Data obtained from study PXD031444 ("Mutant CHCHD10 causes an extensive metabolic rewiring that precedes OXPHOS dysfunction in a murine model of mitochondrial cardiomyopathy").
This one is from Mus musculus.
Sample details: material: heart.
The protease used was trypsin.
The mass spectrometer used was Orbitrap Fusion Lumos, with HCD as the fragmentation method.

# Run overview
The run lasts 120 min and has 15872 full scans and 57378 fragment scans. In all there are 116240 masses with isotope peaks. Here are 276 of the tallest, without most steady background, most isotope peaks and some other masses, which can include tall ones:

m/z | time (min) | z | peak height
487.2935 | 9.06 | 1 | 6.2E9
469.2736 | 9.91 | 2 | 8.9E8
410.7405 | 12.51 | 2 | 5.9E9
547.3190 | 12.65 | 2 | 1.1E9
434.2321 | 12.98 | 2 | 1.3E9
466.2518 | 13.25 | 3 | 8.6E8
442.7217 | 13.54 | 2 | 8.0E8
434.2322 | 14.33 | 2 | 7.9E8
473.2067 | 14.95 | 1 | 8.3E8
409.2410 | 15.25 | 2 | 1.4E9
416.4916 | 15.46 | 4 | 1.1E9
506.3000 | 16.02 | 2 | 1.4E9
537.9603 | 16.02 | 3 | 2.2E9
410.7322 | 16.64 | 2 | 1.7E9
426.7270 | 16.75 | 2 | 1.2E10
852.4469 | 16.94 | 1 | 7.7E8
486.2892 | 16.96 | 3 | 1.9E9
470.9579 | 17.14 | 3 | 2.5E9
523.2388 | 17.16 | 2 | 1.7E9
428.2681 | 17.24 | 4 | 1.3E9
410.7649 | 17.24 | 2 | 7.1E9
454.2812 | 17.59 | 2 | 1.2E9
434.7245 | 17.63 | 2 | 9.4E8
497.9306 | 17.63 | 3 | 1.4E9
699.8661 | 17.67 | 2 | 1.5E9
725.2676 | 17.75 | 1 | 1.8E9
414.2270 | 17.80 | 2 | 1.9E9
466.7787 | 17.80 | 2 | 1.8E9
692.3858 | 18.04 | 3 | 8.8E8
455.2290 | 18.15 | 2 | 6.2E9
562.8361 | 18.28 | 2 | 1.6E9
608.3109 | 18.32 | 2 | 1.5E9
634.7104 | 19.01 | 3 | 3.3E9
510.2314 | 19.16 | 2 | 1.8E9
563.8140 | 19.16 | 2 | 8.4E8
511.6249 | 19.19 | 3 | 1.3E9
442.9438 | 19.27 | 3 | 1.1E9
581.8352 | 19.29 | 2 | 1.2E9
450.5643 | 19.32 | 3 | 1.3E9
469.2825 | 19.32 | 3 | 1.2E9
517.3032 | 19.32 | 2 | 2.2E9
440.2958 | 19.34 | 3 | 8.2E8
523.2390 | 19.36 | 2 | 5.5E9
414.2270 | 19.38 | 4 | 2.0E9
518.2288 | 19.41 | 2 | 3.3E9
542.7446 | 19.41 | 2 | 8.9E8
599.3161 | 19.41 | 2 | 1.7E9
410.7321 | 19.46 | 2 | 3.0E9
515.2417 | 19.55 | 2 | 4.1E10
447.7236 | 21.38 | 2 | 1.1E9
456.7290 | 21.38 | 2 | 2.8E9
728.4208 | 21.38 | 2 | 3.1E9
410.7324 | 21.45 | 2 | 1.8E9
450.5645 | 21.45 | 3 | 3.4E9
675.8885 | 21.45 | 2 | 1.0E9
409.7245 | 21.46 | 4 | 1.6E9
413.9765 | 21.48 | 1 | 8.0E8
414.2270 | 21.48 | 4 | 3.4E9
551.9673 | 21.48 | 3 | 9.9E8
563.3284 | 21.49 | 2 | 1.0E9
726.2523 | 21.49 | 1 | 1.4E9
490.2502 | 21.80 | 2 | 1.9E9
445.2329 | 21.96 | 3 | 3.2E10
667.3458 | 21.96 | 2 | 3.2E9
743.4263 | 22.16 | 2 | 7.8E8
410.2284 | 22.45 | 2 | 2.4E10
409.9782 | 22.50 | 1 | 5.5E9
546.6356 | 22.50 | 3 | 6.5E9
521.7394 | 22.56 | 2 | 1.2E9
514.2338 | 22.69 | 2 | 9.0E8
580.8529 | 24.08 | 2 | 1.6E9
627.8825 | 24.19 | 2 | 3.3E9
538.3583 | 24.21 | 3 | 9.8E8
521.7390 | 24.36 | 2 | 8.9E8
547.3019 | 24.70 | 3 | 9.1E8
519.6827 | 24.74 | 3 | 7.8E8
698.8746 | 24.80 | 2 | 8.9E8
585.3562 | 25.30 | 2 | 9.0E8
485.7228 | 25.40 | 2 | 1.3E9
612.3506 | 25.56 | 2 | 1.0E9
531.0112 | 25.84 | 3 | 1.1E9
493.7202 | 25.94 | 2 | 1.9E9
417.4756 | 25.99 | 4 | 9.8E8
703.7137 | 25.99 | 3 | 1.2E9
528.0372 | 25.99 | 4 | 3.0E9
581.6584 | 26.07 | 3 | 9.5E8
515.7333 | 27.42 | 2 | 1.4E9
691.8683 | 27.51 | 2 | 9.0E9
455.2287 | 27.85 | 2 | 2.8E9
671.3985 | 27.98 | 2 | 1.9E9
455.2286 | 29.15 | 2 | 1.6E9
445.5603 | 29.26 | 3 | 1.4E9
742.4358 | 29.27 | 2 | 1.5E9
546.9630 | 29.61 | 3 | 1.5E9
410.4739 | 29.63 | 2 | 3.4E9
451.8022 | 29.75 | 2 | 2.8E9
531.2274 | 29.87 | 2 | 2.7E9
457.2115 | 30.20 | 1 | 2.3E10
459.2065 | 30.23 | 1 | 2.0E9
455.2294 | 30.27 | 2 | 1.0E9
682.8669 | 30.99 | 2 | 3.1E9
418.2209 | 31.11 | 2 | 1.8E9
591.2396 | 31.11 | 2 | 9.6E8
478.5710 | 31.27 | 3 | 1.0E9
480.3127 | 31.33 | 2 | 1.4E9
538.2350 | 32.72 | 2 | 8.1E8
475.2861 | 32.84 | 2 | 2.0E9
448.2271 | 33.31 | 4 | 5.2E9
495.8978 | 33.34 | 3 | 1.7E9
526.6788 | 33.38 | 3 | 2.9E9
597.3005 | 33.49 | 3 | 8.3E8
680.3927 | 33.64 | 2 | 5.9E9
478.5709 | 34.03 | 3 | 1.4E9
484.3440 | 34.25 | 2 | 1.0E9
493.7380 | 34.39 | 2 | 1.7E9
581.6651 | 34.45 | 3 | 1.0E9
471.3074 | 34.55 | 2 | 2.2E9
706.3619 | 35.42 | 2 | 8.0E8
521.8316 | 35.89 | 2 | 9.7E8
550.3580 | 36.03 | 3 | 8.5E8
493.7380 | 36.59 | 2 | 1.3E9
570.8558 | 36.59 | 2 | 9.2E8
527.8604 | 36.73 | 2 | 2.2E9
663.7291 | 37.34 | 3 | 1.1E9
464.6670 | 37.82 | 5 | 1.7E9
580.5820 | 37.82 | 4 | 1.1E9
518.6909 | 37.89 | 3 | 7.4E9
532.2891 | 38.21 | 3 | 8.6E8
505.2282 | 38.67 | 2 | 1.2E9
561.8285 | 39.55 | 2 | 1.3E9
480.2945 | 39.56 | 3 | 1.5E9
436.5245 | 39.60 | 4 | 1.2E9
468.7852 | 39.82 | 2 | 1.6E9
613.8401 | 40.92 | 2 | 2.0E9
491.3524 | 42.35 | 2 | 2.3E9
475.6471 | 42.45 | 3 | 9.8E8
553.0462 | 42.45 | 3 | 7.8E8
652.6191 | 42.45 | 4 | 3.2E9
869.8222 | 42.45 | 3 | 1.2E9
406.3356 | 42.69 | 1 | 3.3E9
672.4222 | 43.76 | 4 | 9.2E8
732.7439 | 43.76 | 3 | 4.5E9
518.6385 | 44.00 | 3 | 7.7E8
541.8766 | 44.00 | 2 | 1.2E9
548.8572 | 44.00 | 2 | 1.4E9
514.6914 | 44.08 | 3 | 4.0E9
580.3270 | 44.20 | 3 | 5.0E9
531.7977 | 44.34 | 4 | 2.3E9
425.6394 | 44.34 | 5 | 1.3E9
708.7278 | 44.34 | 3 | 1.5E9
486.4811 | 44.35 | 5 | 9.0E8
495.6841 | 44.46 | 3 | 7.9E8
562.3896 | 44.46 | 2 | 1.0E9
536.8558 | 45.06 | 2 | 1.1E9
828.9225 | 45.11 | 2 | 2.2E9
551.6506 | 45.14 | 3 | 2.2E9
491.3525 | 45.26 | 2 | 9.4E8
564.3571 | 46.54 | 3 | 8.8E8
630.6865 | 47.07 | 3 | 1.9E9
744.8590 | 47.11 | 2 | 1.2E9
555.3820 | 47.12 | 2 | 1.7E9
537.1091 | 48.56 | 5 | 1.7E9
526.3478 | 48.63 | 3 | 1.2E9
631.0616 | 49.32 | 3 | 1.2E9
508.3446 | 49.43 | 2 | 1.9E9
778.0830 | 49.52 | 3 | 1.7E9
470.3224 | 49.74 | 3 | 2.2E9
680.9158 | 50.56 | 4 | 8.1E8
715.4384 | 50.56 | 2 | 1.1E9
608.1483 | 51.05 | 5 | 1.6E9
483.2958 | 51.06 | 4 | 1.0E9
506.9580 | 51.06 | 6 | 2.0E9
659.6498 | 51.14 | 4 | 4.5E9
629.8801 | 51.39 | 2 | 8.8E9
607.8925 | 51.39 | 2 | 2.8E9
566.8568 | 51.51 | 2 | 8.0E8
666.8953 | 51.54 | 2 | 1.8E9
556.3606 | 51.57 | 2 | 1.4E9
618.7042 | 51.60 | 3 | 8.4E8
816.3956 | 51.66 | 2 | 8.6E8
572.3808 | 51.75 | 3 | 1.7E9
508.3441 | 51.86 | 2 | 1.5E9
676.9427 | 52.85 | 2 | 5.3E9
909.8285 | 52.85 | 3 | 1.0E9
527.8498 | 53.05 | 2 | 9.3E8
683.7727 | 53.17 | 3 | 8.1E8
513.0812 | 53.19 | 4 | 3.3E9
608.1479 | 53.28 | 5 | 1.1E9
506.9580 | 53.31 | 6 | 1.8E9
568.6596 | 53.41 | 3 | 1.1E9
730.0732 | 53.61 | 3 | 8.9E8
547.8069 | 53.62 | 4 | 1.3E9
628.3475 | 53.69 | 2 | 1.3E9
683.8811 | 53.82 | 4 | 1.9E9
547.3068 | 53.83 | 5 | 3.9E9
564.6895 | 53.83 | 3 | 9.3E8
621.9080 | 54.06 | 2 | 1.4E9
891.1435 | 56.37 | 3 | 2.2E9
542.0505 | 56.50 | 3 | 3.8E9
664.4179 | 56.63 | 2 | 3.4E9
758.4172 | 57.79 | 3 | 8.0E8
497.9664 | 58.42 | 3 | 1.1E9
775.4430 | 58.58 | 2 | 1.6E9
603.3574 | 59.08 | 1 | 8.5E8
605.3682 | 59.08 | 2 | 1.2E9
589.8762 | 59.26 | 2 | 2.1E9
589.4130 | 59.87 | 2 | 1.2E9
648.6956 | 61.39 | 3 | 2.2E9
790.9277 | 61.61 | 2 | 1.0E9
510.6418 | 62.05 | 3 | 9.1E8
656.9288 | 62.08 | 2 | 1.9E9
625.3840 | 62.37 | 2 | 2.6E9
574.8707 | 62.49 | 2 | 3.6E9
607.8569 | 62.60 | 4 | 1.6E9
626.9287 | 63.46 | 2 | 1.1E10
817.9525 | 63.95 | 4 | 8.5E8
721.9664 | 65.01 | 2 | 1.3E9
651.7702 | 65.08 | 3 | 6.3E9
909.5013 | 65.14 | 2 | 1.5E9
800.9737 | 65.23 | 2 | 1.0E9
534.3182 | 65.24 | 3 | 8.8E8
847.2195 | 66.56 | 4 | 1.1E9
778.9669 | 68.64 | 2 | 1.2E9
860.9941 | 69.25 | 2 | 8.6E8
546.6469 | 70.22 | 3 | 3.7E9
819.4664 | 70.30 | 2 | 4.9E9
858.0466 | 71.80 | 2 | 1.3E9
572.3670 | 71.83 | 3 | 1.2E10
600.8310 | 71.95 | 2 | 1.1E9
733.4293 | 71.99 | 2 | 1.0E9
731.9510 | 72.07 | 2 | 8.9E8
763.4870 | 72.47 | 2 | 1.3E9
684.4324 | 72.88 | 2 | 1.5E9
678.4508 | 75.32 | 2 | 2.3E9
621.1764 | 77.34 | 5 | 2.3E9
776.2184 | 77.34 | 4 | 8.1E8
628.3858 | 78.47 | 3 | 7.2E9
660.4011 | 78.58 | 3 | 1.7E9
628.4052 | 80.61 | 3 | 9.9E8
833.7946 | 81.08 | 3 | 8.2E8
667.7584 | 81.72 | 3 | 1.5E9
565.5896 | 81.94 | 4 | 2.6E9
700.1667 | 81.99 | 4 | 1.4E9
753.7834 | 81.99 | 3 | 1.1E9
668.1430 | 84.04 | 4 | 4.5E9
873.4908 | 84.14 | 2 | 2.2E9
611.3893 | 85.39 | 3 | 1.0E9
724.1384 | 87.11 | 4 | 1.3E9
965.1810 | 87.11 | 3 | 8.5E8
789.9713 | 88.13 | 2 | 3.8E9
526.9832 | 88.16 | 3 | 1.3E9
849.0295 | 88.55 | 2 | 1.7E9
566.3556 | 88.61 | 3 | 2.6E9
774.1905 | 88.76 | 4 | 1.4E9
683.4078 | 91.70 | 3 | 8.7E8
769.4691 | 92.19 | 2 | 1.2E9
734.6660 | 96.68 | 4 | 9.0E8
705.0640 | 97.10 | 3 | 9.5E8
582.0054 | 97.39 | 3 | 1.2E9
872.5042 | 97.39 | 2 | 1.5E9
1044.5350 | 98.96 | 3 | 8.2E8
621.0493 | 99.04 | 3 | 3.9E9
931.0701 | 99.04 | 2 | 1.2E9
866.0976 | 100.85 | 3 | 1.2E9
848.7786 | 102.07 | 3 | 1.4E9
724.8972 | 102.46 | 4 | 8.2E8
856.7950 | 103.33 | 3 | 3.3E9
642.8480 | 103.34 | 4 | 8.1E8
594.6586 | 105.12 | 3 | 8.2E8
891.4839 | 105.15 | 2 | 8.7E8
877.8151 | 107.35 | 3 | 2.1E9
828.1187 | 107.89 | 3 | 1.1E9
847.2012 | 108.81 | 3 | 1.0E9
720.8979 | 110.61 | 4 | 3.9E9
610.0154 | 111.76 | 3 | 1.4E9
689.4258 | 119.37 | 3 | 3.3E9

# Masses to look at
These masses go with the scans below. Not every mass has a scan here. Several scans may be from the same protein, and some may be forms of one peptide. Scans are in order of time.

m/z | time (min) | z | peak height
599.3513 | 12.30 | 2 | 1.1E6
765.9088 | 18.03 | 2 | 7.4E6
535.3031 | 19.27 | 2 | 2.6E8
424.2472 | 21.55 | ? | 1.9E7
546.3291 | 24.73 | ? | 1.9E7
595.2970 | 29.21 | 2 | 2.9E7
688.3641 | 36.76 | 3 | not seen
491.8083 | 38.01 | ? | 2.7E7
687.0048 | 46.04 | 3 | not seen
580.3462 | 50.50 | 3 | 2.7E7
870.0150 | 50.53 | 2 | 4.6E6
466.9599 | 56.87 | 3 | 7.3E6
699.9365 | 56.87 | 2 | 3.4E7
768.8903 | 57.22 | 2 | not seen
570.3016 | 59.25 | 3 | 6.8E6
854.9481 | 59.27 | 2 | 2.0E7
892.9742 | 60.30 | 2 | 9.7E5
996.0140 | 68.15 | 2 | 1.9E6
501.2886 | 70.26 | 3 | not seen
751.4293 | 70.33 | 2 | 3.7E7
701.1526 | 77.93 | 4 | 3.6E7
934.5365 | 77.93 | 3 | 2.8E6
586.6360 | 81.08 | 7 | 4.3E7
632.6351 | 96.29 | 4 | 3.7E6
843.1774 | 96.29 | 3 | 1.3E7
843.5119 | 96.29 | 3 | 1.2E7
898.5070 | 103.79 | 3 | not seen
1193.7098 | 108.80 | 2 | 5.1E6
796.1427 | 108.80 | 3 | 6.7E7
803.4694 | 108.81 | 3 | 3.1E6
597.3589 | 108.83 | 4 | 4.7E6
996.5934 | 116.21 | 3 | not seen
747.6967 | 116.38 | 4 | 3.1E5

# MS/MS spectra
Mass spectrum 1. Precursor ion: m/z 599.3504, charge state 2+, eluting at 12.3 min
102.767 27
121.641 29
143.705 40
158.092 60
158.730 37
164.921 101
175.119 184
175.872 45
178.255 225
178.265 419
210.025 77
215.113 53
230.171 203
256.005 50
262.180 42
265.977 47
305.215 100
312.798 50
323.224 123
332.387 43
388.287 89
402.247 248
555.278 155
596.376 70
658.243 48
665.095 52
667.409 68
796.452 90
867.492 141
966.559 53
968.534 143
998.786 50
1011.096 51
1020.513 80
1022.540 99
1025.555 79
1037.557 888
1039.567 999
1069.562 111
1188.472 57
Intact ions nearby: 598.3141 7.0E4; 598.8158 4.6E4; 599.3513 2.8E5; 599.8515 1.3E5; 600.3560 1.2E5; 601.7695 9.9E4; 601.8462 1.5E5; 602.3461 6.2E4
Matched peaks: {"158.092": "y1-NH3", "175.119": "y1", "215.113": "y2-NH3", "305.215": "whole tag", "402.247": "y4", "596.376": "b2", "667.409": "b3", "796.452": "b4", "867.492": "b5", "966.559": "b6"}
Call: K(+304.21)YAEAVGR
Estimated confidence: likely
Other possibilities: (+304.21)-KYAEAVGR, unlikely
From: Phosphoglycerate kinase 1 (Pgk1, P09411)

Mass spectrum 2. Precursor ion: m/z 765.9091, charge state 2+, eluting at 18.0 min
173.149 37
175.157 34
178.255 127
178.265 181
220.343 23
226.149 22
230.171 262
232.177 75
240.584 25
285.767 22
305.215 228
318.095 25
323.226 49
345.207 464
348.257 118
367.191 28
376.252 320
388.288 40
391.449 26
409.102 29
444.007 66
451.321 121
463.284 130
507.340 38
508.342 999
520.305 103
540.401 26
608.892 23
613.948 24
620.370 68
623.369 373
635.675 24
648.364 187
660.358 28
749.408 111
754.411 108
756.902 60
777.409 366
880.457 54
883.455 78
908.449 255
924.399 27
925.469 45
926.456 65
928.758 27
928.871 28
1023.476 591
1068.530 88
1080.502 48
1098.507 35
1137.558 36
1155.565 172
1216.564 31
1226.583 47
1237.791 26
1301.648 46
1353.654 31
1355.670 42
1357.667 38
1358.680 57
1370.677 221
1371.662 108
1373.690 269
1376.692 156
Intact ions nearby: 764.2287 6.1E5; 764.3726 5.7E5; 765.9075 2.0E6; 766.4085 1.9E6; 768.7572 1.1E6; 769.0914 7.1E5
Matched peaks: {"305.215": "whole tag", "348.257": "a1", "376.252": "b1", "451.321": "y1", "463.284": "b2", "508.342": "y2", "520.305": "b3", "620.370": "a4", "623.369": "y3", "648.364": "b4", "749.408": "a5", "754.411": "y4", "756.902": "precursor-H2O 2+", "777.409": "b5", "880.457": "a6", "883.455": "y5", "908.449": "b6", "1023.476": "b7", "1068.530": "y7", "1080.502": "b8", "1137.558": "y8-H2O", "1155.565": "y8"}
Call: (+304.21)-ASGQEMN(+0.98)GK(+304.21)
Estimated confidence: confident
Other possibilities: none close
From: Tubulin polymerization-promoting protein family member 3 (Tppp3, Q9CRB6)

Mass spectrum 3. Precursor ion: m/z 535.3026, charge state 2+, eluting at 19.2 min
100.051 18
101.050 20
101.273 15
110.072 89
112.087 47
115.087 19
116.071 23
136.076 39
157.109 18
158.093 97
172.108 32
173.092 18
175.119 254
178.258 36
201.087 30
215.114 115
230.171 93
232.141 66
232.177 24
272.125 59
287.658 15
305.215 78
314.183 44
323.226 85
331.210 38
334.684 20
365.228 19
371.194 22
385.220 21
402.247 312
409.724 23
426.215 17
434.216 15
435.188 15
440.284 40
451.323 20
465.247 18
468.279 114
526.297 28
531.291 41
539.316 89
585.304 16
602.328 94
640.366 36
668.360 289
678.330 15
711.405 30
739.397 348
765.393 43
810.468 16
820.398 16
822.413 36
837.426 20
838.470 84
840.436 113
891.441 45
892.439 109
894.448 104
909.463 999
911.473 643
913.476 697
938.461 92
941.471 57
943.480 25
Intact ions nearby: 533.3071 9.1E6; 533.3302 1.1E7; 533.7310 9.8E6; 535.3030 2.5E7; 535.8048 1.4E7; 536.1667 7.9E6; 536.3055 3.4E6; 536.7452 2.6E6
Matched peaks: {"112.087": "immonium R-NH3", "136.076": "immonium Y", "157.109": "y1-H2O", "158.093": "y1-NH3", "175.119": "y1", "215.114": "y2-NH3", "232.141": "y2", "272.125": "internal AEA", "305.215": "whole tag", "314.183": "y3-NH3", "331.210": "y3", "371.194": "internal AEAV", "385.220": "y4-NH3", "402.247": "y4", "440.284": "a1", "468.279": "b1", "526.297": "precursor-H2O 2+", "531.291": "y5", "539.316": "b2", "585.304": "y6-NH3", "602.328": "y6", "640.366": "a3", "668.360": "b3", "711.405": "a4", "739.397": "b4", "810.468": "a5", "838.470": "b5"}
Call: (+304.21)-YAEAVGR
Estimated confidence: confident
Other possibilities: none close
From: Phosphoglycerate kinase 1 (Pgk1, P09411)

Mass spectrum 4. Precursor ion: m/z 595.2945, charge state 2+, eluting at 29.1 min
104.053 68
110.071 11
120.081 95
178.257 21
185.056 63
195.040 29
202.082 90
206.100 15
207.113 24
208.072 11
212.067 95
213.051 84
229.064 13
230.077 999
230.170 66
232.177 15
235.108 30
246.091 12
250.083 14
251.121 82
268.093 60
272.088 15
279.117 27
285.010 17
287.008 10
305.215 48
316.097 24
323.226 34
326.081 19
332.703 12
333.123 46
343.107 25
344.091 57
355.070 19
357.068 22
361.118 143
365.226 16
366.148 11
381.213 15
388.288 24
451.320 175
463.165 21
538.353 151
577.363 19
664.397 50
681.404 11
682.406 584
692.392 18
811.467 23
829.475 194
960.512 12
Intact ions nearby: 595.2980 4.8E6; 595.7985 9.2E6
Matched peaks: {"104.053": "immonium M", "120.081": "immonium F", "202.082": "a2", "207.113": "internal FS-CO", "212.067": "b2-H2O", "213.051": "b2-NH3", "230.077": "b2", "235.108": "internal FS", "246.091": "internal NM", "251.121": "internal MF-CO", "279.117": "internal MF", "305.215": "whole tag", "332.703": "y4-H2O 2+", "333.123": "a3", "343.107": "b3-H2O", "344.091": "b3-NH3", "361.118": "b3", "366.148": "internal MFS", "451.320": "y1", "538.353": "y2", "577.363": "y3-H2O", "664.397": "y4-H2O", "682.406": "y4", "811.467": "y5-H2O", "829.475": "y5", "960.512": "y6"}
Call: DNMFSGSK(+304.21)
Estimated confidence: confident
Other possibilities: none close
From: Glucose-6-phosphate isomerase (Gpi, P06745)

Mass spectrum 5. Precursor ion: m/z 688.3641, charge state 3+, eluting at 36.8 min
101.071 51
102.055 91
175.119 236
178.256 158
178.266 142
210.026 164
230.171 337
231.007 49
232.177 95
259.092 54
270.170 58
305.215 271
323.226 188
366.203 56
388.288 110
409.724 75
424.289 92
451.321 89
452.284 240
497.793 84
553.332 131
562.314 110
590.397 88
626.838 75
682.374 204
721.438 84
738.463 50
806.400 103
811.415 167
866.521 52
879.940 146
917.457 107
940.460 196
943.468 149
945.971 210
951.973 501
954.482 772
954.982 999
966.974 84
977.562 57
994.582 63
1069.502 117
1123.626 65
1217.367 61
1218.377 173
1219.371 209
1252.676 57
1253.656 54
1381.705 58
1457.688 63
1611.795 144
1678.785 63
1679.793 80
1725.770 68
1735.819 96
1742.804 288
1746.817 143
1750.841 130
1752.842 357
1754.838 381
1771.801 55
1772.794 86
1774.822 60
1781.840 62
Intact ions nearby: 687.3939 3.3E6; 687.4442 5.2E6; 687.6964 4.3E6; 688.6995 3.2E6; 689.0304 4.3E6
Matched peaks: {"101.071": "immonium Q", "102.055": "immonium E", "175.119": "y1", "305.215": "whole tag", "424.289": "a1", "452.284": "b1", "497.793": "y5 2+", "553.332": "b2", "562.314": "y6 2+", "590.397": "y2-NH3", "626.838": "y7 2+", "682.374": "b3", "721.438": "y3-NH3", "738.463": "y3", "806.400": "y10 2+", "811.415": "b4", "866.521": "y4", "940.460": "b5", "977.562": "y5-NH3", "994.582": "y5", "1069.502": "b6", "1123.626": "y6", "1252.676": "y7", "1381.705": "y8", "1611.795": "y10"}
Call: (+304.21)-FTEEEEQQMK(+304.21)R
Estimated confidence: confident
Other possibilities: none close
From: Proline dehydrogenase 1, mitochondrial (Prodh, Q9WU79)

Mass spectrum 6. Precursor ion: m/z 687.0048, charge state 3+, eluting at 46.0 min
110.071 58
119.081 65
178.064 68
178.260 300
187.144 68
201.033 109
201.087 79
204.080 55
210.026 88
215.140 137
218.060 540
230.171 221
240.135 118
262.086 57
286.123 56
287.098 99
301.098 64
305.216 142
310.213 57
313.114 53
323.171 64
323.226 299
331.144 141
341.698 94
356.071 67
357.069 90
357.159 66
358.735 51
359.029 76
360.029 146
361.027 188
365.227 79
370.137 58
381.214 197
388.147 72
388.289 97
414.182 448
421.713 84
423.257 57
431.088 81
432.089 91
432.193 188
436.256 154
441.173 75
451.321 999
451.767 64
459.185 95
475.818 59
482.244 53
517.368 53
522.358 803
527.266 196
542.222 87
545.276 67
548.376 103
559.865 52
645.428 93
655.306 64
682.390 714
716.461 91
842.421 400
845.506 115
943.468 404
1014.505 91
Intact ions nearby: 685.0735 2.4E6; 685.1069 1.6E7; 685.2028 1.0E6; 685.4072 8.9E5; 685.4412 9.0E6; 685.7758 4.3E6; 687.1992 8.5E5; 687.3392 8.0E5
Matched peaks: {"187.144": "internal IT-CO", "215.140": "internal IT", "218.060": "b2", "262.086": "internal TC(+57.02)", "287.098": "internal GGGD", "305.216": "whole tag", "331.144": "b3", "341.698": "y3 2+", "414.182": "b4-H2O", "421.713": "y4 2+", "432.193": "b4", "451.321": "y1", "522.358": "y2", "527.266": "b5-H2O", "545.276": "b5", "682.390": "y3", "842.421": "y4", "943.468": "y5", "1014.505": "y6"}
Call: GC(+57.02)ITIIGGGDTATC(+57.02)C(+57.02)AK(+304.21)
Estimated confidence: confident
Other possibilities: none close
From: Phosphoglycerate kinase 1 (Pgk1, P09411)

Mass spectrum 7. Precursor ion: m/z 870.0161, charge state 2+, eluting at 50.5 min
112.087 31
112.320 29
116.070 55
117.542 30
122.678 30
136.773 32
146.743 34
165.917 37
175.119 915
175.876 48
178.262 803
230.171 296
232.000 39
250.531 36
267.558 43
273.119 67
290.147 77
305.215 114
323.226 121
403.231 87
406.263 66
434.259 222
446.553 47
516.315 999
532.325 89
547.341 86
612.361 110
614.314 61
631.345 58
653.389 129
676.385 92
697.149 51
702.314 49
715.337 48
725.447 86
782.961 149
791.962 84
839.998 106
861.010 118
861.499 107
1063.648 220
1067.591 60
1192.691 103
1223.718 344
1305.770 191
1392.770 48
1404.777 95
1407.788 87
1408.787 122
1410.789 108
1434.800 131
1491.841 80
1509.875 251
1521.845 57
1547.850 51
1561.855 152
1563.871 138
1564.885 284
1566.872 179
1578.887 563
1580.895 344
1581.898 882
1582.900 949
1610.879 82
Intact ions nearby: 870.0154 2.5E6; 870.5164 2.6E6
Matched peaks: {"112.087": "immonium R-NH3", "175.119": "y1", "273.119": "y2-NH3", "290.147": "y2", "305.215": "whole tag", "403.231": "y3", "406.263": "a1", "434.259": "b1", "516.315": "y4", "532.325": "y6 2+", "547.341": "b2", "612.361": "b5 2+", "614.314": "y5-NH3", "631.345": "y5", "653.389": "y8 2+", "676.385": "b3", "725.447": "b7 2+", "782.961": "b8 2+", "861.010": "precursor-H2O 2+", "861.499": "precursor-NH3 2+", "1063.648": "y6", "1192.691": "y7", "1223.718": "b5", "1305.770": "y8"}
Call: (+304.21)-ELEK(+304.21)DLIDR
Estimated confidence: confident
Other possibilities: none close
From: Pyruvate carboxylase, mitochondrial (Pc, Q05920)

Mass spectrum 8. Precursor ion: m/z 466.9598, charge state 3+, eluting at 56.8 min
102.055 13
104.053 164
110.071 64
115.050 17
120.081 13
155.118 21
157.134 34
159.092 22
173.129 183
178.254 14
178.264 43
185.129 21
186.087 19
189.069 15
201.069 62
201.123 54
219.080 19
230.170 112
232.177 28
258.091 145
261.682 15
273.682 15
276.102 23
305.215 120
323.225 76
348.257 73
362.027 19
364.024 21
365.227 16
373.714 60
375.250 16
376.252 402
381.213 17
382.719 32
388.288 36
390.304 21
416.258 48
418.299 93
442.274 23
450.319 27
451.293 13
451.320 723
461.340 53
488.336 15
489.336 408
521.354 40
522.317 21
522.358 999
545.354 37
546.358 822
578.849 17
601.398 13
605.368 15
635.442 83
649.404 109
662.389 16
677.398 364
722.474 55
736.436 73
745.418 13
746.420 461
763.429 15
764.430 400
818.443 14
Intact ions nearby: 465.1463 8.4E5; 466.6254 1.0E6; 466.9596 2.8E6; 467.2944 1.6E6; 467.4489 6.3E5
Matched peaks: {"104.053": "immonium M", "157.134": "internal LA-CO", "173.129": "internal SL-CO", "185.129": "internal LA", "189.069": "internal GM", "201.069": "internal MS-H2O", "201.123": "internal SL", "219.080": "internal MS", "258.091": "internal GMS-H2O", "261.682": "y2 2+", "276.102": "internal GMS", "305.215": "whole tag", "348.257": "a1", "376.252": "b1", "451.320": "y1", "461.340": "a2", "489.336": "b2", "522.358": "y2", "546.358": "b3", "635.442": "y3", "649.404": "a4", "677.398": "b4", "722.474": "y4", "736.436": "a5", "746.420": "b5-H2O", "764.430": "b5"}
Call: (+304.21)-AIGMSLAK(+304.21)
Estimated confidence: confident
Other possibilities: none close
From: Methylglutaconyl-CoA hydratase, mitochondrial (Auh, Q9JLZ3)

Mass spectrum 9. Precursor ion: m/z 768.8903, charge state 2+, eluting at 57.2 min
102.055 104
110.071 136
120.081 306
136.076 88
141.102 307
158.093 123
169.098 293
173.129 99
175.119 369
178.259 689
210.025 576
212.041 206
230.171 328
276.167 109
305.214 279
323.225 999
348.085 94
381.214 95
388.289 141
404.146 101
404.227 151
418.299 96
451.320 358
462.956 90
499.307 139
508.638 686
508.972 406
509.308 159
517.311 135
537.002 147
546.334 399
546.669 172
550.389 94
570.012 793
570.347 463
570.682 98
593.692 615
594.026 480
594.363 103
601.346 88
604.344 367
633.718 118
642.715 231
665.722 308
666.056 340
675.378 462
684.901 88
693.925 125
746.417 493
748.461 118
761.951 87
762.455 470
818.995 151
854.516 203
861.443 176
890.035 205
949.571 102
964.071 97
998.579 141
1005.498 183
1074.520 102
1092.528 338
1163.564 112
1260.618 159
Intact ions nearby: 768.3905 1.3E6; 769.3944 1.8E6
Matched peaks: no assignments
Call: unidentified

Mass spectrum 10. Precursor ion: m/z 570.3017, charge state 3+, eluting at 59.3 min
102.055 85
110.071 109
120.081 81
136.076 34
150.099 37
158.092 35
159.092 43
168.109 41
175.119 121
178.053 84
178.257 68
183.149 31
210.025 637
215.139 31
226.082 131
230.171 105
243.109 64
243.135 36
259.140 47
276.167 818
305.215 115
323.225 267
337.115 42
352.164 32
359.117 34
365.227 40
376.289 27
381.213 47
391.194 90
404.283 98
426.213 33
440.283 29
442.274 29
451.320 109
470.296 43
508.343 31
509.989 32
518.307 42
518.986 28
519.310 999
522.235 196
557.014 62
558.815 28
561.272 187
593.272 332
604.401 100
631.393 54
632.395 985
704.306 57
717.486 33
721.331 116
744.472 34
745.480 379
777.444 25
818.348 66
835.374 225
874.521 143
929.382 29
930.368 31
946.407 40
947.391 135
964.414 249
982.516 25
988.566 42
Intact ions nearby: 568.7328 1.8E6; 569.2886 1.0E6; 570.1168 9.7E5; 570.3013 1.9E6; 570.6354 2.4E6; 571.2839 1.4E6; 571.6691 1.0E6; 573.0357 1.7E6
Matched peaks: {"102.055": "immonium E", "158.092": "y1-NH3", "175.119": "y1", "215.139": "internal LE-CO", "243.109": "internal NQ", "243.135": "internal LE", "259.140": "y2-NH3", "276.167": "y2", "305.215": "whole tag", "352.164": "y6-H2O 2+", "376.289": "a1", "391.194": "y3", "404.283": "b1", "519.310": "b2", "522.235": "y4", "593.272": "y5", "604.401": "a3", "632.395": "b3", "704.306": "y6-NH3", "717.486": "a4", "721.331": "y6", "745.480": "b4", "818.348": "y7-NH3", "835.374": "y7", "874.521": "b5", "946.407": "y8-H2O", "947.391": "y8-NH3", "964.414": "y8", "988.566": "b6"}
Call: (+304.21)-VDILENQAMDTR
Estimated confidence: confident
Other possibilities: none close
From: Glutathione S-transferase Mu 2 (Gstm2, P15626)

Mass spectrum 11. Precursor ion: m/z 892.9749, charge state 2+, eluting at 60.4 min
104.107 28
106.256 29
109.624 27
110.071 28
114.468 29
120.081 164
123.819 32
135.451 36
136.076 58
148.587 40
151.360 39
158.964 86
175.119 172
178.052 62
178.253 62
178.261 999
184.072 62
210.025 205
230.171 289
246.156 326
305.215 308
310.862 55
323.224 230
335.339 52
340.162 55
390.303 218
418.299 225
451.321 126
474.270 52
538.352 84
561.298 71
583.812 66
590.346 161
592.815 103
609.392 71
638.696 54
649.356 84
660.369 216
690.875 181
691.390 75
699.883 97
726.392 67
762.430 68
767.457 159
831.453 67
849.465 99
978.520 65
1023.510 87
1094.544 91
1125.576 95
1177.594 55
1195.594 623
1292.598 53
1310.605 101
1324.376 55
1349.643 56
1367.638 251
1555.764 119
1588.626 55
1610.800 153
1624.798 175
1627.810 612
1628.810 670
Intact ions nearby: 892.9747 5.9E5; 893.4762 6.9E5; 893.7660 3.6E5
Matched peaks: {"120.081": "immonium F", "175.119": "y1", "246.156": "y2", "305.215": "whole tag", "390.303": "a1", "418.299": "b1", "474.270": "y4", "561.298": "y5", "590.346": "b3", "660.369": "y6", "691.390": "b4", "762.430": "b5", "831.453": "b6-H2O", "849.465": "b6", "978.520": "b7-H2O", "1023.510": "y9", "1094.544": "y10", "1125.576": "b8", "1177.594": "y11-H2O", "1195.594": "y11", "1292.598": "y12-H2O", "1310.605": "y12", "1349.643": "y13-H2O", "1367.638": "y13", "1610.800": "b13"}
Call: (+304.21)-IGDTASFEVSVEAR
Estimated confidence: confident
Other possibilities: none close
From: Integrin beta-5 (Itgb5, O70309)

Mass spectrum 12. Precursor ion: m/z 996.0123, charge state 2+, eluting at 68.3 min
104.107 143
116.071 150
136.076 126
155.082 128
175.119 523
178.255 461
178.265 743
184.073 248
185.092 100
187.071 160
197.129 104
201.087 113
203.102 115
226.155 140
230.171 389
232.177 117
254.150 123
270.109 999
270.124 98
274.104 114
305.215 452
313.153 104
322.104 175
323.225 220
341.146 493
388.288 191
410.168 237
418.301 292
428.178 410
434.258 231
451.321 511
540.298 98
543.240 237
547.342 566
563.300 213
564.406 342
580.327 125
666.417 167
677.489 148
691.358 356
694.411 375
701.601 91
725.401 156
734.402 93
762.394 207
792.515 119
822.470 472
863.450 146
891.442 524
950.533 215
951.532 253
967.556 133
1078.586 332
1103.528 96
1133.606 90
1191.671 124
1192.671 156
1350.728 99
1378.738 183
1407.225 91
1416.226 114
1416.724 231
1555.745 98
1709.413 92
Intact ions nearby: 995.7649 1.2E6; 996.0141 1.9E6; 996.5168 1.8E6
Matched peaks: {"116.071": "y1", "185.092": "y2-H2O", "203.102": "y2", "270.109": "internal PGD", "274.104": "internal DAS", "305.215": "whole tag", "341.146": "internal APGD", "418.301": "b1", "428.178": "y5-H2O", "543.240": "y6", "547.342": "b2", "666.417": "a3", "694.411": "b3", "822.470": "b4", "950.533": "b5", "951.532": "b5 iso1", "1078.586": "b6", "1191.671": "b7", "1192.671": "b7 iso1"}
Call: (+304.21)-LEFQQQLGEAPGDASP
Estimated confidence: confident
Other possibilities: none close
From: Bublin coiled-coil protein (Bbln, P58686)

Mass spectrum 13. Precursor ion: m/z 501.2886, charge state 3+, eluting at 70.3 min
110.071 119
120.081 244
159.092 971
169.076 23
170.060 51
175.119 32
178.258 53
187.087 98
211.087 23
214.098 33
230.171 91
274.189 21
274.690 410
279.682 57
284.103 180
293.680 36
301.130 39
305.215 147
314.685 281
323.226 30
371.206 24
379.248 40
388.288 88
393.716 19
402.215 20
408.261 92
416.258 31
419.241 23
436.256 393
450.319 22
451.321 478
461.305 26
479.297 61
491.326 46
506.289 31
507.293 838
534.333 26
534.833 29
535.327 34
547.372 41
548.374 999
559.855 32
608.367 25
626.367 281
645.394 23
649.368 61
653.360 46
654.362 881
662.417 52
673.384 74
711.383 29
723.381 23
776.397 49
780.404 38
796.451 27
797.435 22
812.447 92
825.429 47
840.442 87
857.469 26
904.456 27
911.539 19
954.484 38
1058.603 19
Matched peaks: {"120.081": "immonium F", "159.092": "immonium W", "274.690": "y2 2+", "301.130": "internal WN", "305.215": "whole tag", "408.261": "a1", "436.256": "b1", "451.321": "y1", "479.297": "a2", "507.293": "b2", "548.374": "y2", "626.367": "a3", "645.394": "y3-NH3", "654.362": "b3", "662.417": "y3", "812.447": "a4", "840.442": "b4", "954.484": "b5"}
Call: (+304.21)-MAFWNPK(+304.21)
Estimated confidence: confident
Other possibilities: none close
From: Glutathione S-transferase Mu 2 (Gstm2, P15626)

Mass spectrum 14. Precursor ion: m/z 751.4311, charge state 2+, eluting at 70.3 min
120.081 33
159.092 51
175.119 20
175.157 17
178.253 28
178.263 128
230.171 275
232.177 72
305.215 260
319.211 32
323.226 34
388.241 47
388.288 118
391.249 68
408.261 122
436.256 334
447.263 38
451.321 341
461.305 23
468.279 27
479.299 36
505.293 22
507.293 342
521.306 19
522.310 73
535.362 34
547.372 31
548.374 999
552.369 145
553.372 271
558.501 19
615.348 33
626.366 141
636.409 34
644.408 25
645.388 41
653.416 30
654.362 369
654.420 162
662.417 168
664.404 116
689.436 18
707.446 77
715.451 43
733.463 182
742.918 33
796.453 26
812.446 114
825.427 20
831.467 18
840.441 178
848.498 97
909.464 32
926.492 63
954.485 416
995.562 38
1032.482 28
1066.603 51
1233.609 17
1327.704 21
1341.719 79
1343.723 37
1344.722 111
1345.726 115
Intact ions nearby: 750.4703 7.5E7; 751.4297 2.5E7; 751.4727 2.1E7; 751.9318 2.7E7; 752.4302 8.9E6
The same neutral mass as scan 13, in a different charge state and at about the same time. The peaks in common include scan 13's b1, b2, b3, b4, b5, y1, y2 and y3.
Matched peaks: {"120.081": "immonium F", "159.092": "immonium W", "305.215": "whole tag", "408.261": "a1", "436.256": "b1", "451.321": "y1", "479.299": "a2", "507.293": "b2", "548.374": "y2", "626.366": "a3", "644.408": "y3-H2O", "645.388": "y3-NH3", "654.362": "b3", "662.417": "y3", "742.918": "precursor-NH3 2+", "812.446": "a4", "831.467": "y4-NH3", "840.441": "b4", "848.498": "y4", "926.492": "a5", "954.485": "b5", "995.562": "y5", "1066.603": "y6"}
Call: (+304.21)-MAFWNPK(+304.21)
Estimated confidence: confident
Other possibilities: none close
From: Glutathione S-transferase Mu 2 (Gstm2, P15626)

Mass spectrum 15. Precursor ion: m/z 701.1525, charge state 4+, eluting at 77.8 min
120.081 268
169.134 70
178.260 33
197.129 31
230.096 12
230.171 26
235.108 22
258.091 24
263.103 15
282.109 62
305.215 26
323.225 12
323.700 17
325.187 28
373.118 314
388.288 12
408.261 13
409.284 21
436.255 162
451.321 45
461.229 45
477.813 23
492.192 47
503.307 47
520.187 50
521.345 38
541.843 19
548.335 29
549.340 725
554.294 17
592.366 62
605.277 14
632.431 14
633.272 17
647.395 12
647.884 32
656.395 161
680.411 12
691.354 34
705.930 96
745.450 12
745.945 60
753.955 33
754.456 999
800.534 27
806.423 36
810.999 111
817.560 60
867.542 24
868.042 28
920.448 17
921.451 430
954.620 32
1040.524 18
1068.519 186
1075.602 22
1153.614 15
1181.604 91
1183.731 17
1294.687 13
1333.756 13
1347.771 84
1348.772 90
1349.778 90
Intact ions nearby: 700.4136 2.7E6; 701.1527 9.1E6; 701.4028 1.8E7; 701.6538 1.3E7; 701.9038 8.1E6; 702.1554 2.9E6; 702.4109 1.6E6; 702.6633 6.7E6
Matched peaks: {"120.081": "immonium F", "169.134": "internal PV-CO", "197.129": "internal PV", "230.096": "internal PC(+57.02)-CO", "235.108": "internal DF-CO", "258.091": "internal PC(+57.02)", "263.103": "internal DF", "305.215": "whole tag", "325.187": "internal PVQ", "373.118": "internal PC(+57.02)D", "408.261": "a1", "409.284": "y4 2+", "436.255": "b1", "451.321": "y1", "477.813": "y5 2+", "503.307": "y10 3+", "520.187": "internal PC(+57.02)DF", "521.345": "a2", "541.843": "y6 2+", "549.340": "b2", "554.294": "internal PVQTQ", "592.366": "y7 2+", "633.272": "internal PC(+57.02)DFL", "647.395": "y8-H2O 2+", "647.884": "y8-NH3 2+", "656.395": "y8 2+", "691.354": "internal PVQTQH", "705.930": "y9 2+", "745.450": "y10-H2O 2+", "745.945": "y10-NH3 2+", "754.456": "y10 2+", "800.534": "y4-NH3", "806.423": "b4", "810.999": "y11 2+", "817.560": "y4", "867.542": "y12 2+", "868.042": "y12 2+ iso1", "921.451": "b5", "954.620": "y5", "1040.524": "a6", "1068.519": "b6", "1153.614": "a7", "1181.604": "b7", "1183.731": "y7", "1294.687": "b8"}
Call: (+304.21)-MIPC(+57.02)DFLIPVQTQHPIRK(+304.21)
Estimated confidence: confident
Other possibilities: none close
From: Glucose-6-phosphate isomerase (Gpi, P06745)

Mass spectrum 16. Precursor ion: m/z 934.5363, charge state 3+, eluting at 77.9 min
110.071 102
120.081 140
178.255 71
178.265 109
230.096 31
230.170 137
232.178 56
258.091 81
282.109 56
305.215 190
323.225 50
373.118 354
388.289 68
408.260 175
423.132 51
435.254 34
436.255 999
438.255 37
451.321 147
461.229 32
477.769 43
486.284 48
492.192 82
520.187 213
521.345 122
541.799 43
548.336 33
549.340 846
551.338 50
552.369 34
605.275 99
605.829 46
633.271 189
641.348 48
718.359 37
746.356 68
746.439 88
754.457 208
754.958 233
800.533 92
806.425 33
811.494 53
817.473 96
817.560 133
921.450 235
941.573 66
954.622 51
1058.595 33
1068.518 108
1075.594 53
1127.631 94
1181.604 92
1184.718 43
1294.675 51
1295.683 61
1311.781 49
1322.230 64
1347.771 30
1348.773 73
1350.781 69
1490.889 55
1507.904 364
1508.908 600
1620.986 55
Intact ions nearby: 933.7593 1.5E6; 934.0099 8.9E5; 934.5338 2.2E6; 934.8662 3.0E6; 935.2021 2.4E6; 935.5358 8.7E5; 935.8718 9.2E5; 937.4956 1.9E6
The same neutral mass as scan 15, at another charge and at about the same time. Recurring here: that scan's b4, b5, b6, b7, y1, y4, y5 and y10 2+.
Matched peaks: {"110.071": "immonium H", "120.081": "immonium F", "230.096": "internal PC(+57.02)-CO", "258.091": "internal PC(+57.02)", "305.215": "whole tag", "373.118": "internal PC(+57.02)D", "408.260": "a1", "423.132": "internal C(+57.02)DF", "436.255": "b1", "451.321": "y1", "520.187": "internal PC(+57.02)DF", "521.345": "a2", "549.340": "b2", "633.271": "internal PC(+57.02)DFL", "746.356": "internal PC(+57.02)DFLI", "754.457": "y10 2+", "754.958": "y10 2+ iso1", "800.533": "y4-NH3", "806.425": "b4", "817.560": "y4", "921.450": "b5", "954.622": "y5", "1068.518": "b6", "1181.604": "b7", "1311.781": "y8", "1490.889": "y10-NH3", "1507.904": "y10", "1508.908": "y10 iso1", "1620.986": "y11"}
Call: (+304.21)-MIPC(+57.02)DFLIPVQTQHPIRK(+304.21)
Estimated confidence: confident
Other possibilities: none close
From: Glucose-6-phosphate isomerase (Gpi, P06745)

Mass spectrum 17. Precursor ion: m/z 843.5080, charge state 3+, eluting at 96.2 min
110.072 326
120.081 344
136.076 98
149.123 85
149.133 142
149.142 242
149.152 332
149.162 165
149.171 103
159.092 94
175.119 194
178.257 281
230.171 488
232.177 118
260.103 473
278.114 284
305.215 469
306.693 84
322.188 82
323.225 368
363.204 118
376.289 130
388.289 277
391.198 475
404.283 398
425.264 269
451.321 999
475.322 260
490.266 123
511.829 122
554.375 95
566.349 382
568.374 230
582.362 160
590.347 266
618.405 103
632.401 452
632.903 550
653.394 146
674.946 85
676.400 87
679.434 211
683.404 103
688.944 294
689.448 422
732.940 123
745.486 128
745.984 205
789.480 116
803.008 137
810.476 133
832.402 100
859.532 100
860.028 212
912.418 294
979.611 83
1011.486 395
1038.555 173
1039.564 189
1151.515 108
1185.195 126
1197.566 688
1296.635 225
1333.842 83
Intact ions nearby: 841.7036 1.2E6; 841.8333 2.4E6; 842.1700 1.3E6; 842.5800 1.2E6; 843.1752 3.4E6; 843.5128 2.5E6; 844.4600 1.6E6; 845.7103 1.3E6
Matched peaks: {"305.215": "whole tag", "376.289": "a1", "404.283": "b1", "451.321": "y1", "475.322": "b2", "511.829": "b4 2+", "566.349": "y2", "568.374": "b5 2+", "590.347": "b3", "632.401": "b6 2+", "632.903": "b6 2+ iso1", "679.434": "y3", "688.944": "b7 2+", "689.448": "b7 2+ iso1", "745.486": "b8 2+", "745.984": "b8 2+ iso1", "789.480": "internal DK(+304.21)IQ", "810.476": "y4", "859.532": "b10 2+", "860.028": "b10 2+ iso1", "1038.555": "y6", "1039.564": "y6 iso1"}
Call: (+304.21)-VADK(+304.21)IQLINNMLDK(+304.21) selected as M+1
Estimated confidence: likely
Other possibilities: (+304.21)-VADK(+304.21)IQLIN(+0.98)NMLDK(+304.21), unlikely; (+304.21)-VADK(+304.21)IQLINN(+0.98)MLDK(+304.21), unlikely
From: Phosphoglycerate kinase 1 (Pgk1, P09411)

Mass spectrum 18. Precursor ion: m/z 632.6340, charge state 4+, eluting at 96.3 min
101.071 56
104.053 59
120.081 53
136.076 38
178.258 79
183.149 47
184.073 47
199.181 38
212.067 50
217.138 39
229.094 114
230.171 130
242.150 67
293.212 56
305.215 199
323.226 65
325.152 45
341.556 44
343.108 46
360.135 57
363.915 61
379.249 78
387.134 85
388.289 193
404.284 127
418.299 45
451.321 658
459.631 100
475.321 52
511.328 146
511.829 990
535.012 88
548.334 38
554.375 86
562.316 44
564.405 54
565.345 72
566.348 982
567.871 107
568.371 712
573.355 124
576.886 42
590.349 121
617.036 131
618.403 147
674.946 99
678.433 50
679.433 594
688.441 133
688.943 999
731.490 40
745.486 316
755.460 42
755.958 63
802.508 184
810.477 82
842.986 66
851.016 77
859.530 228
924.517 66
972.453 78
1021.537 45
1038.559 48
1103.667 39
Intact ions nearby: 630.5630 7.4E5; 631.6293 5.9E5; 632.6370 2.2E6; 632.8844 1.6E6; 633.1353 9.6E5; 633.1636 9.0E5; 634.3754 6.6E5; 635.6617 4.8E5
Matched peaks: {"101.071": "immonium Q", "104.053": "immonium M", "229.094": "internal NN", "242.150": "internal IQ", "305.215": "whole tag", "360.135": "internal NNM", "404.284": "b1", "451.321": "y1", "475.321": "b2", "511.829": "b4 2+", "548.334": "y2-H2O", "566.348": "y2", "568.371": "b5 2+", "590.349": "b3", "679.433": "y3", "688.943": "b7 2+", "745.486": "b8 2+", "802.508": "b9 2+", "810.477": "y4", "851.016": "b10-NH3 2+", "859.530": "b10 2+", "924.517": "y5", "1021.537": "y6-NH3", "1038.559": "y6"}
Call: (+304.21)-VADK(+304.21)IQLINNMLDK(+304.21)
Estimated confidence: confident
Other possibilities: none close
From: Phosphoglycerate kinase 1 (Pgk1, P09411)

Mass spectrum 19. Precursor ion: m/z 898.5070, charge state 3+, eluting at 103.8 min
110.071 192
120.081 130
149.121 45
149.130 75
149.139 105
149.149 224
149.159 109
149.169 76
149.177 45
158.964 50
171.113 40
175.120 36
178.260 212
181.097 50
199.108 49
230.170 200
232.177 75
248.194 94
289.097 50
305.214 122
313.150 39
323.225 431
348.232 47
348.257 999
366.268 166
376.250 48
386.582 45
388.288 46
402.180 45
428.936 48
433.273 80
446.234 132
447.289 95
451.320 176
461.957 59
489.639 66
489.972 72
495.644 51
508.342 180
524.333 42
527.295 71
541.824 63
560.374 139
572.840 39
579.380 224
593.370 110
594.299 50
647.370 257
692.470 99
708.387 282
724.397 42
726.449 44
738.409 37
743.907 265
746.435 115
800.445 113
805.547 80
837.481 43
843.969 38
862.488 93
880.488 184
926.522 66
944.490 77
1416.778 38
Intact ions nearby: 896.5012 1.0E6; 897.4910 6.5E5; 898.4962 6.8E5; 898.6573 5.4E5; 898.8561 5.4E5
Matched peaks: {"120.081": "immonium F", "305.214": "whole tag", "402.180": "internal IC(+57.02)Q", "451.320": "y1", "508.342": "y2", "541.824": "b4 2+", "579.380": "y3", "692.470": "y4", "708.387": "b7 2+", "743.907": "b8 2+", "800.445": "b9 2+", "805.547": "y5", "944.490": "b11 2+"}
Call: (+304.21)-SK(+304.21)EEAFDAIC(+57.02)QLIAGK(+304.21) selected as M+1
Estimated confidence: likely
Other possibilities: (+304.21)-SK(+304.21)EEAFDAIC(+57.02)Q(+0.98)LIAGK(+304.21), unlikely
From: Tubulin polymerization-promoting protein family member 3 (Tppp3, Q9CRB6)

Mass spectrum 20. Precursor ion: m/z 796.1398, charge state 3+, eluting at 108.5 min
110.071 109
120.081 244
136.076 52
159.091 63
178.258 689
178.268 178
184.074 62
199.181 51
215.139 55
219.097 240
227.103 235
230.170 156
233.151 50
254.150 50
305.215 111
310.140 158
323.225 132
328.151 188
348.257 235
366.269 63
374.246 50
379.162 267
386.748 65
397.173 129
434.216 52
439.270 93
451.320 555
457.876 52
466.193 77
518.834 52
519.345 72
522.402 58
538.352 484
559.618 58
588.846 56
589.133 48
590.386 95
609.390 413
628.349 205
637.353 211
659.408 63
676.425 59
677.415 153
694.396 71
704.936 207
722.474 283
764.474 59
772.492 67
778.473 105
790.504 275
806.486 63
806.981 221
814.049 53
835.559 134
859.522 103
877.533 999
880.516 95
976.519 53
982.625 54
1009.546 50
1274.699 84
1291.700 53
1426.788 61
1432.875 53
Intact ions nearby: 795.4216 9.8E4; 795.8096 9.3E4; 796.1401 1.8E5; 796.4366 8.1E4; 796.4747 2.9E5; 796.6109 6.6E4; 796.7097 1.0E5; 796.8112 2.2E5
Matched peaks: {"120.081": "immonium F", "227.103": "internal PE", "305.215": "whole tag", "310.140": "internal PET-H2O", "328.151": "internal PET", "374.246": "internal LFI", "451.320": "y1", "519.345": "b2", "538.352": "y2", "590.386": "b3", "609.390": "y3", "659.408": "b4-H2O", "677.415": "b4", "722.474": "y4", "772.492": "b5-H2O", "790.504": "b5", "835.559": "y5", "859.522": "b6-H2O", "877.533": "b6", "982.625": "y6", "1291.700": "b10"}
Call: (+304.21)-TLASLSPETSLFIIASK(+304.21)
Estimated confidence: confident
Other possibilities: none close
From: Glucose-6-phosphate isomerase (Gpi, P06745)

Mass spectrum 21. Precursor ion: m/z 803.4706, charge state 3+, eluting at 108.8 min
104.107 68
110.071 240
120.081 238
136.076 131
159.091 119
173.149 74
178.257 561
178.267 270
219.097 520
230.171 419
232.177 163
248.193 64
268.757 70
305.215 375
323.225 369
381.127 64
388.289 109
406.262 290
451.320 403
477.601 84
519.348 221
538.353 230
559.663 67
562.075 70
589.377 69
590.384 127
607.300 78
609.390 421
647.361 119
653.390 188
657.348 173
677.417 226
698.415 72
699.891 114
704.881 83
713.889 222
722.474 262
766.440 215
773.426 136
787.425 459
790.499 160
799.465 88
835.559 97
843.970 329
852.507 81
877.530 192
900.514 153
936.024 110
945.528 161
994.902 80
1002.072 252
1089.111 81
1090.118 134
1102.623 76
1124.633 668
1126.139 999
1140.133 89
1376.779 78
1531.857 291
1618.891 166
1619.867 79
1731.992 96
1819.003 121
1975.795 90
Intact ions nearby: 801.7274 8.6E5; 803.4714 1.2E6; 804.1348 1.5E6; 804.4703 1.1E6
Relative to scan 20, this peptide measures about 21.99 Da heavier. Shared peaks include that scan's b4, b5, b6, y1, y2, y3, y4 and y5.
Matched peaks: {"120.081": "immonium F", "305.215": "whole tag", "406.262": "b1", "451.320": "y1", "519.348": "b2", "538.353": "y2", "590.384": "b3", "609.390": "y3", "677.417": "b4", "722.474": "y4", "766.440": "y11 2+", "790.499": "b5", "835.559": "y5", "877.530": "b6", "945.528": "y15 2+", "1002.072": "y16 2+", "1531.857": "y11", "1618.891": "y12", "1731.992": "y13", "1819.003": "y14"}
Call: (+304.21)-TLASLSPETSLFIIASK(+304.21) and a sodium ion in place of a proton (+21.982 Da), position not fixed by the fragments
Estimated confidence: probable
Other possibilities: none close
From: Glucose-6-phosphate isomerase (Gpi, P06745)

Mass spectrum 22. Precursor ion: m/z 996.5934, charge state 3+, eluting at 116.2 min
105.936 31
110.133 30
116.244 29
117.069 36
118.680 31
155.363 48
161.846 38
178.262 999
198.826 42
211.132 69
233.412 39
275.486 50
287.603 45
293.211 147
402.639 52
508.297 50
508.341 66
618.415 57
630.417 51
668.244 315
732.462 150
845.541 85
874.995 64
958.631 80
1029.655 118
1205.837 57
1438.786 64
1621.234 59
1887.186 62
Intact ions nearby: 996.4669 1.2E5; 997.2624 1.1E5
Matched peaks: {"618.415": "b3", "732.462": "b4", "845.541": "b5", "874.995": "y13 2+", "958.631": "b6", "1029.655": "b7", "1438.786": "y10"}
Call: (+304.21)-TLVNLLAPLNPVLSTAALDC(+57.02)K(+304.21)R
Estimated confidence: probable
Other possibilities: none close
From: Large ribosomal subunit protein mL65 (Mrps30, Q9D0G0)

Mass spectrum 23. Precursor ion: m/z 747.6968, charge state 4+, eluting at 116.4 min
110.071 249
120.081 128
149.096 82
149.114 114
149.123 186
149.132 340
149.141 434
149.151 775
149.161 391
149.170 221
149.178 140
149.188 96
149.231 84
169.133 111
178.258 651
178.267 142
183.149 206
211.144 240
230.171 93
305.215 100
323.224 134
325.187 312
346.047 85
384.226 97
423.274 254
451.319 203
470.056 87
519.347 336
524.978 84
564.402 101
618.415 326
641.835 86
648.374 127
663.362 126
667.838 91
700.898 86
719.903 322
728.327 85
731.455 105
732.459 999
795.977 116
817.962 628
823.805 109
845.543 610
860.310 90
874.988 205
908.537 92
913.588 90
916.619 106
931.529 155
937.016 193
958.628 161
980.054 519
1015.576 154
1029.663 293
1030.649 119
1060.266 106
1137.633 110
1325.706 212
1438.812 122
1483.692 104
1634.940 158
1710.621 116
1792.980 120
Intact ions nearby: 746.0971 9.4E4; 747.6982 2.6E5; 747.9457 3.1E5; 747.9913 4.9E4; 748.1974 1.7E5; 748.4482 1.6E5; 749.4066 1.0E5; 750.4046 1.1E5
The same neutral mass as scan 22, at another charge and at about the same time. The peaks in common include that scan's b3, b4, b5, b6, b7, y10 and y13 2+.
Matched peaks: {"183.149": "internal PL-CO", "211.144": "internal PL", "305.215": "whole tag", "325.187": "internal PLN", "384.226": "y3 2+", "519.347": "b2", "618.415": "b3", "663.362": "y9 2+", "719.903": "y10 2+", "732.459": "b4", "817.962": "y12 2+", "823.805": "y20 3+", "845.543": "b5", "874.988": "y13 2+", "931.529": "y14 2+", "958.628": "b6", "980.054": "y15 2+", "1015.576": "y16 2+", "1029.663": "b7", "1137.633": "y7", "1325.706": "y9", "1438.812": "y10", "1634.940": "y12"}
Call: (+304.21)-TLVNLLAPLNPVLSTAALDC(+57.02)K(+304.21)R
Estimated confidence: confident
Other possibilities: none close
From: Large ribosomal subunit protein mL65 (Mrps30, Q9D0G0)

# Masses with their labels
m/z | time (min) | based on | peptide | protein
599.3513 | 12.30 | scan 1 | K(+304.21)YAEAVGR (site uncertain) | Pgk1
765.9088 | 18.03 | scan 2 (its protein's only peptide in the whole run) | (+304.21)-ASGQEMN(+0.98)GK(+304.21) | Tppp3 (rests on one peptide)
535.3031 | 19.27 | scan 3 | (+304.21)-YAEAVGR | Pgk1
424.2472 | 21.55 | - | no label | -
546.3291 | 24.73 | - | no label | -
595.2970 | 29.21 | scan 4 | DNMFSGSK(+304.21) | Gpi
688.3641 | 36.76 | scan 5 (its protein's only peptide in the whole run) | (+304.21)-FTEEEEQQMK(+304.21)R | Prodh (rests on one peptide)
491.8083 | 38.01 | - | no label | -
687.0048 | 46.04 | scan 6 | GC(+57.02)ITIIGGGDTATC(+57.02)C(+57.02)AK(+304.21) | Pgk1
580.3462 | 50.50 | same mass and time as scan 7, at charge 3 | (+304.21)-ELEK(+304.21)DLIDR | Pc
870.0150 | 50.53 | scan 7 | (+304.21)-ELEK(+304.21)DLIDR | Pc
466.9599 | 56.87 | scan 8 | (+304.21)-AIGMSLAK(+304.21) | Auh
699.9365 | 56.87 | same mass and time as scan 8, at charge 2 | (+304.21)-AIGMSLAK(+304.21) | Auh
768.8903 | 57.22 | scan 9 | no label | -
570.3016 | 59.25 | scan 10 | (+304.21)-VDILENQAMDTR | Gstm2
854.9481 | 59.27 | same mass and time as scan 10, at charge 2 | (+304.21)-VDILENQAMDTR | Gstm2
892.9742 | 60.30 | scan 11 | (+304.21)-IGDTASFEVSVEAR | Itgb5
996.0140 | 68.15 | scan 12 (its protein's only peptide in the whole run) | (+304.21)-LEFQQQLGEAPGDASP | Bbln (rests on one peptide)
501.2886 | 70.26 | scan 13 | (+304.21)-MAFWNPK(+304.21) | Gstm2
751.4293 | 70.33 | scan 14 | (+304.21)-MAFWNPK(+304.21) | Gstm2
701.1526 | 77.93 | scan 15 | (+304.21)-MIPC(+57.02)DFLIPVQTQHPIRK(+304.21) | Gpi
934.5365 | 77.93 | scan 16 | (+304.21)-MIPC(+57.02)DFLIPVQTQHPIRK(+304.21) | Gpi
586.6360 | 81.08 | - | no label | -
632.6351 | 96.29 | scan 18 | (+304.21)-VADK(+304.21)IQLINNMLDK(+304.21) | Pgk1
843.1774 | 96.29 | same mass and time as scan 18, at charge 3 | (+304.21)-VADK(+304.21)IQLINNMLDK(+304.21) | Pgk1
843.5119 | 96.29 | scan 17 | (+304.21)-VADK(+304.21)IQLINNMLDK(+304.21) selected as M+1 (modification uncertain) | Pgk1
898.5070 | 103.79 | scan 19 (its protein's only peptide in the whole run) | (+304.21)-SK(+304.21)EEAFDAIC(+57.02)QLIAGK(+304.21) selected as M+1 (uncertain) | Tppp3 (rests on one peptide)
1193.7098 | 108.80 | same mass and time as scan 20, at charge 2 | (+304.21)-TLASLSPETSLFIIASK(+304.21) | Gpi
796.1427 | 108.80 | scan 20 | (+304.21)-TLASLSPETSLFIIASK(+304.21) | Gpi
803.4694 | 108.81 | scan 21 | (+304.21)-TLASLSPETSLFIIASK(+304.21), carrying a sodium ion in place of a proton (+21.982 Da) at an undetermined site | Gpi
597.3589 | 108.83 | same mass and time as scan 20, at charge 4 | (+304.21)-TLASLSPETSLFIIASK(+304.21) | Gpi
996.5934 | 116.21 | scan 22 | (+304.21)-TLVNLLAPLNPVLSTAALDC(+57.02)K(+304.21)R | Mrps30
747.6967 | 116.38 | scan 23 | (+304.21)-TLVNLLAPLNPVLSTAALDC(+57.02)K(+304.21)R | Mrps30

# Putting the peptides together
- Scans 1, 3, 6, 17 and 18: 4 peptides of Phosphoglycerate kinase 1 (Pgk1, P09411). These scans cover residues 217-230, 323-330 and 366-382 of its 417 residues.
- Scans 2 and 19: 2 peptides of Tubulin polymerization-promoting protein family member 3 (Tppp3, Q9CRB6). These scans cover residues 25-33 and 91-106 of its 176 residues.
- Scans 4, 15, 16, 20 and 21: 3 peptides of Glucose-6-phosphate isomerase (Gpi, P06745). These scans cover residues 82-89, 195-211 and 401-418 of its 558 residues.
- Scans 10, 13 and 14: 2 peptides of Glutathione S-transferase Mu 2 (Gstm2, P15626). These scans cover residues 97-108 and 212-218 of its 218 residues.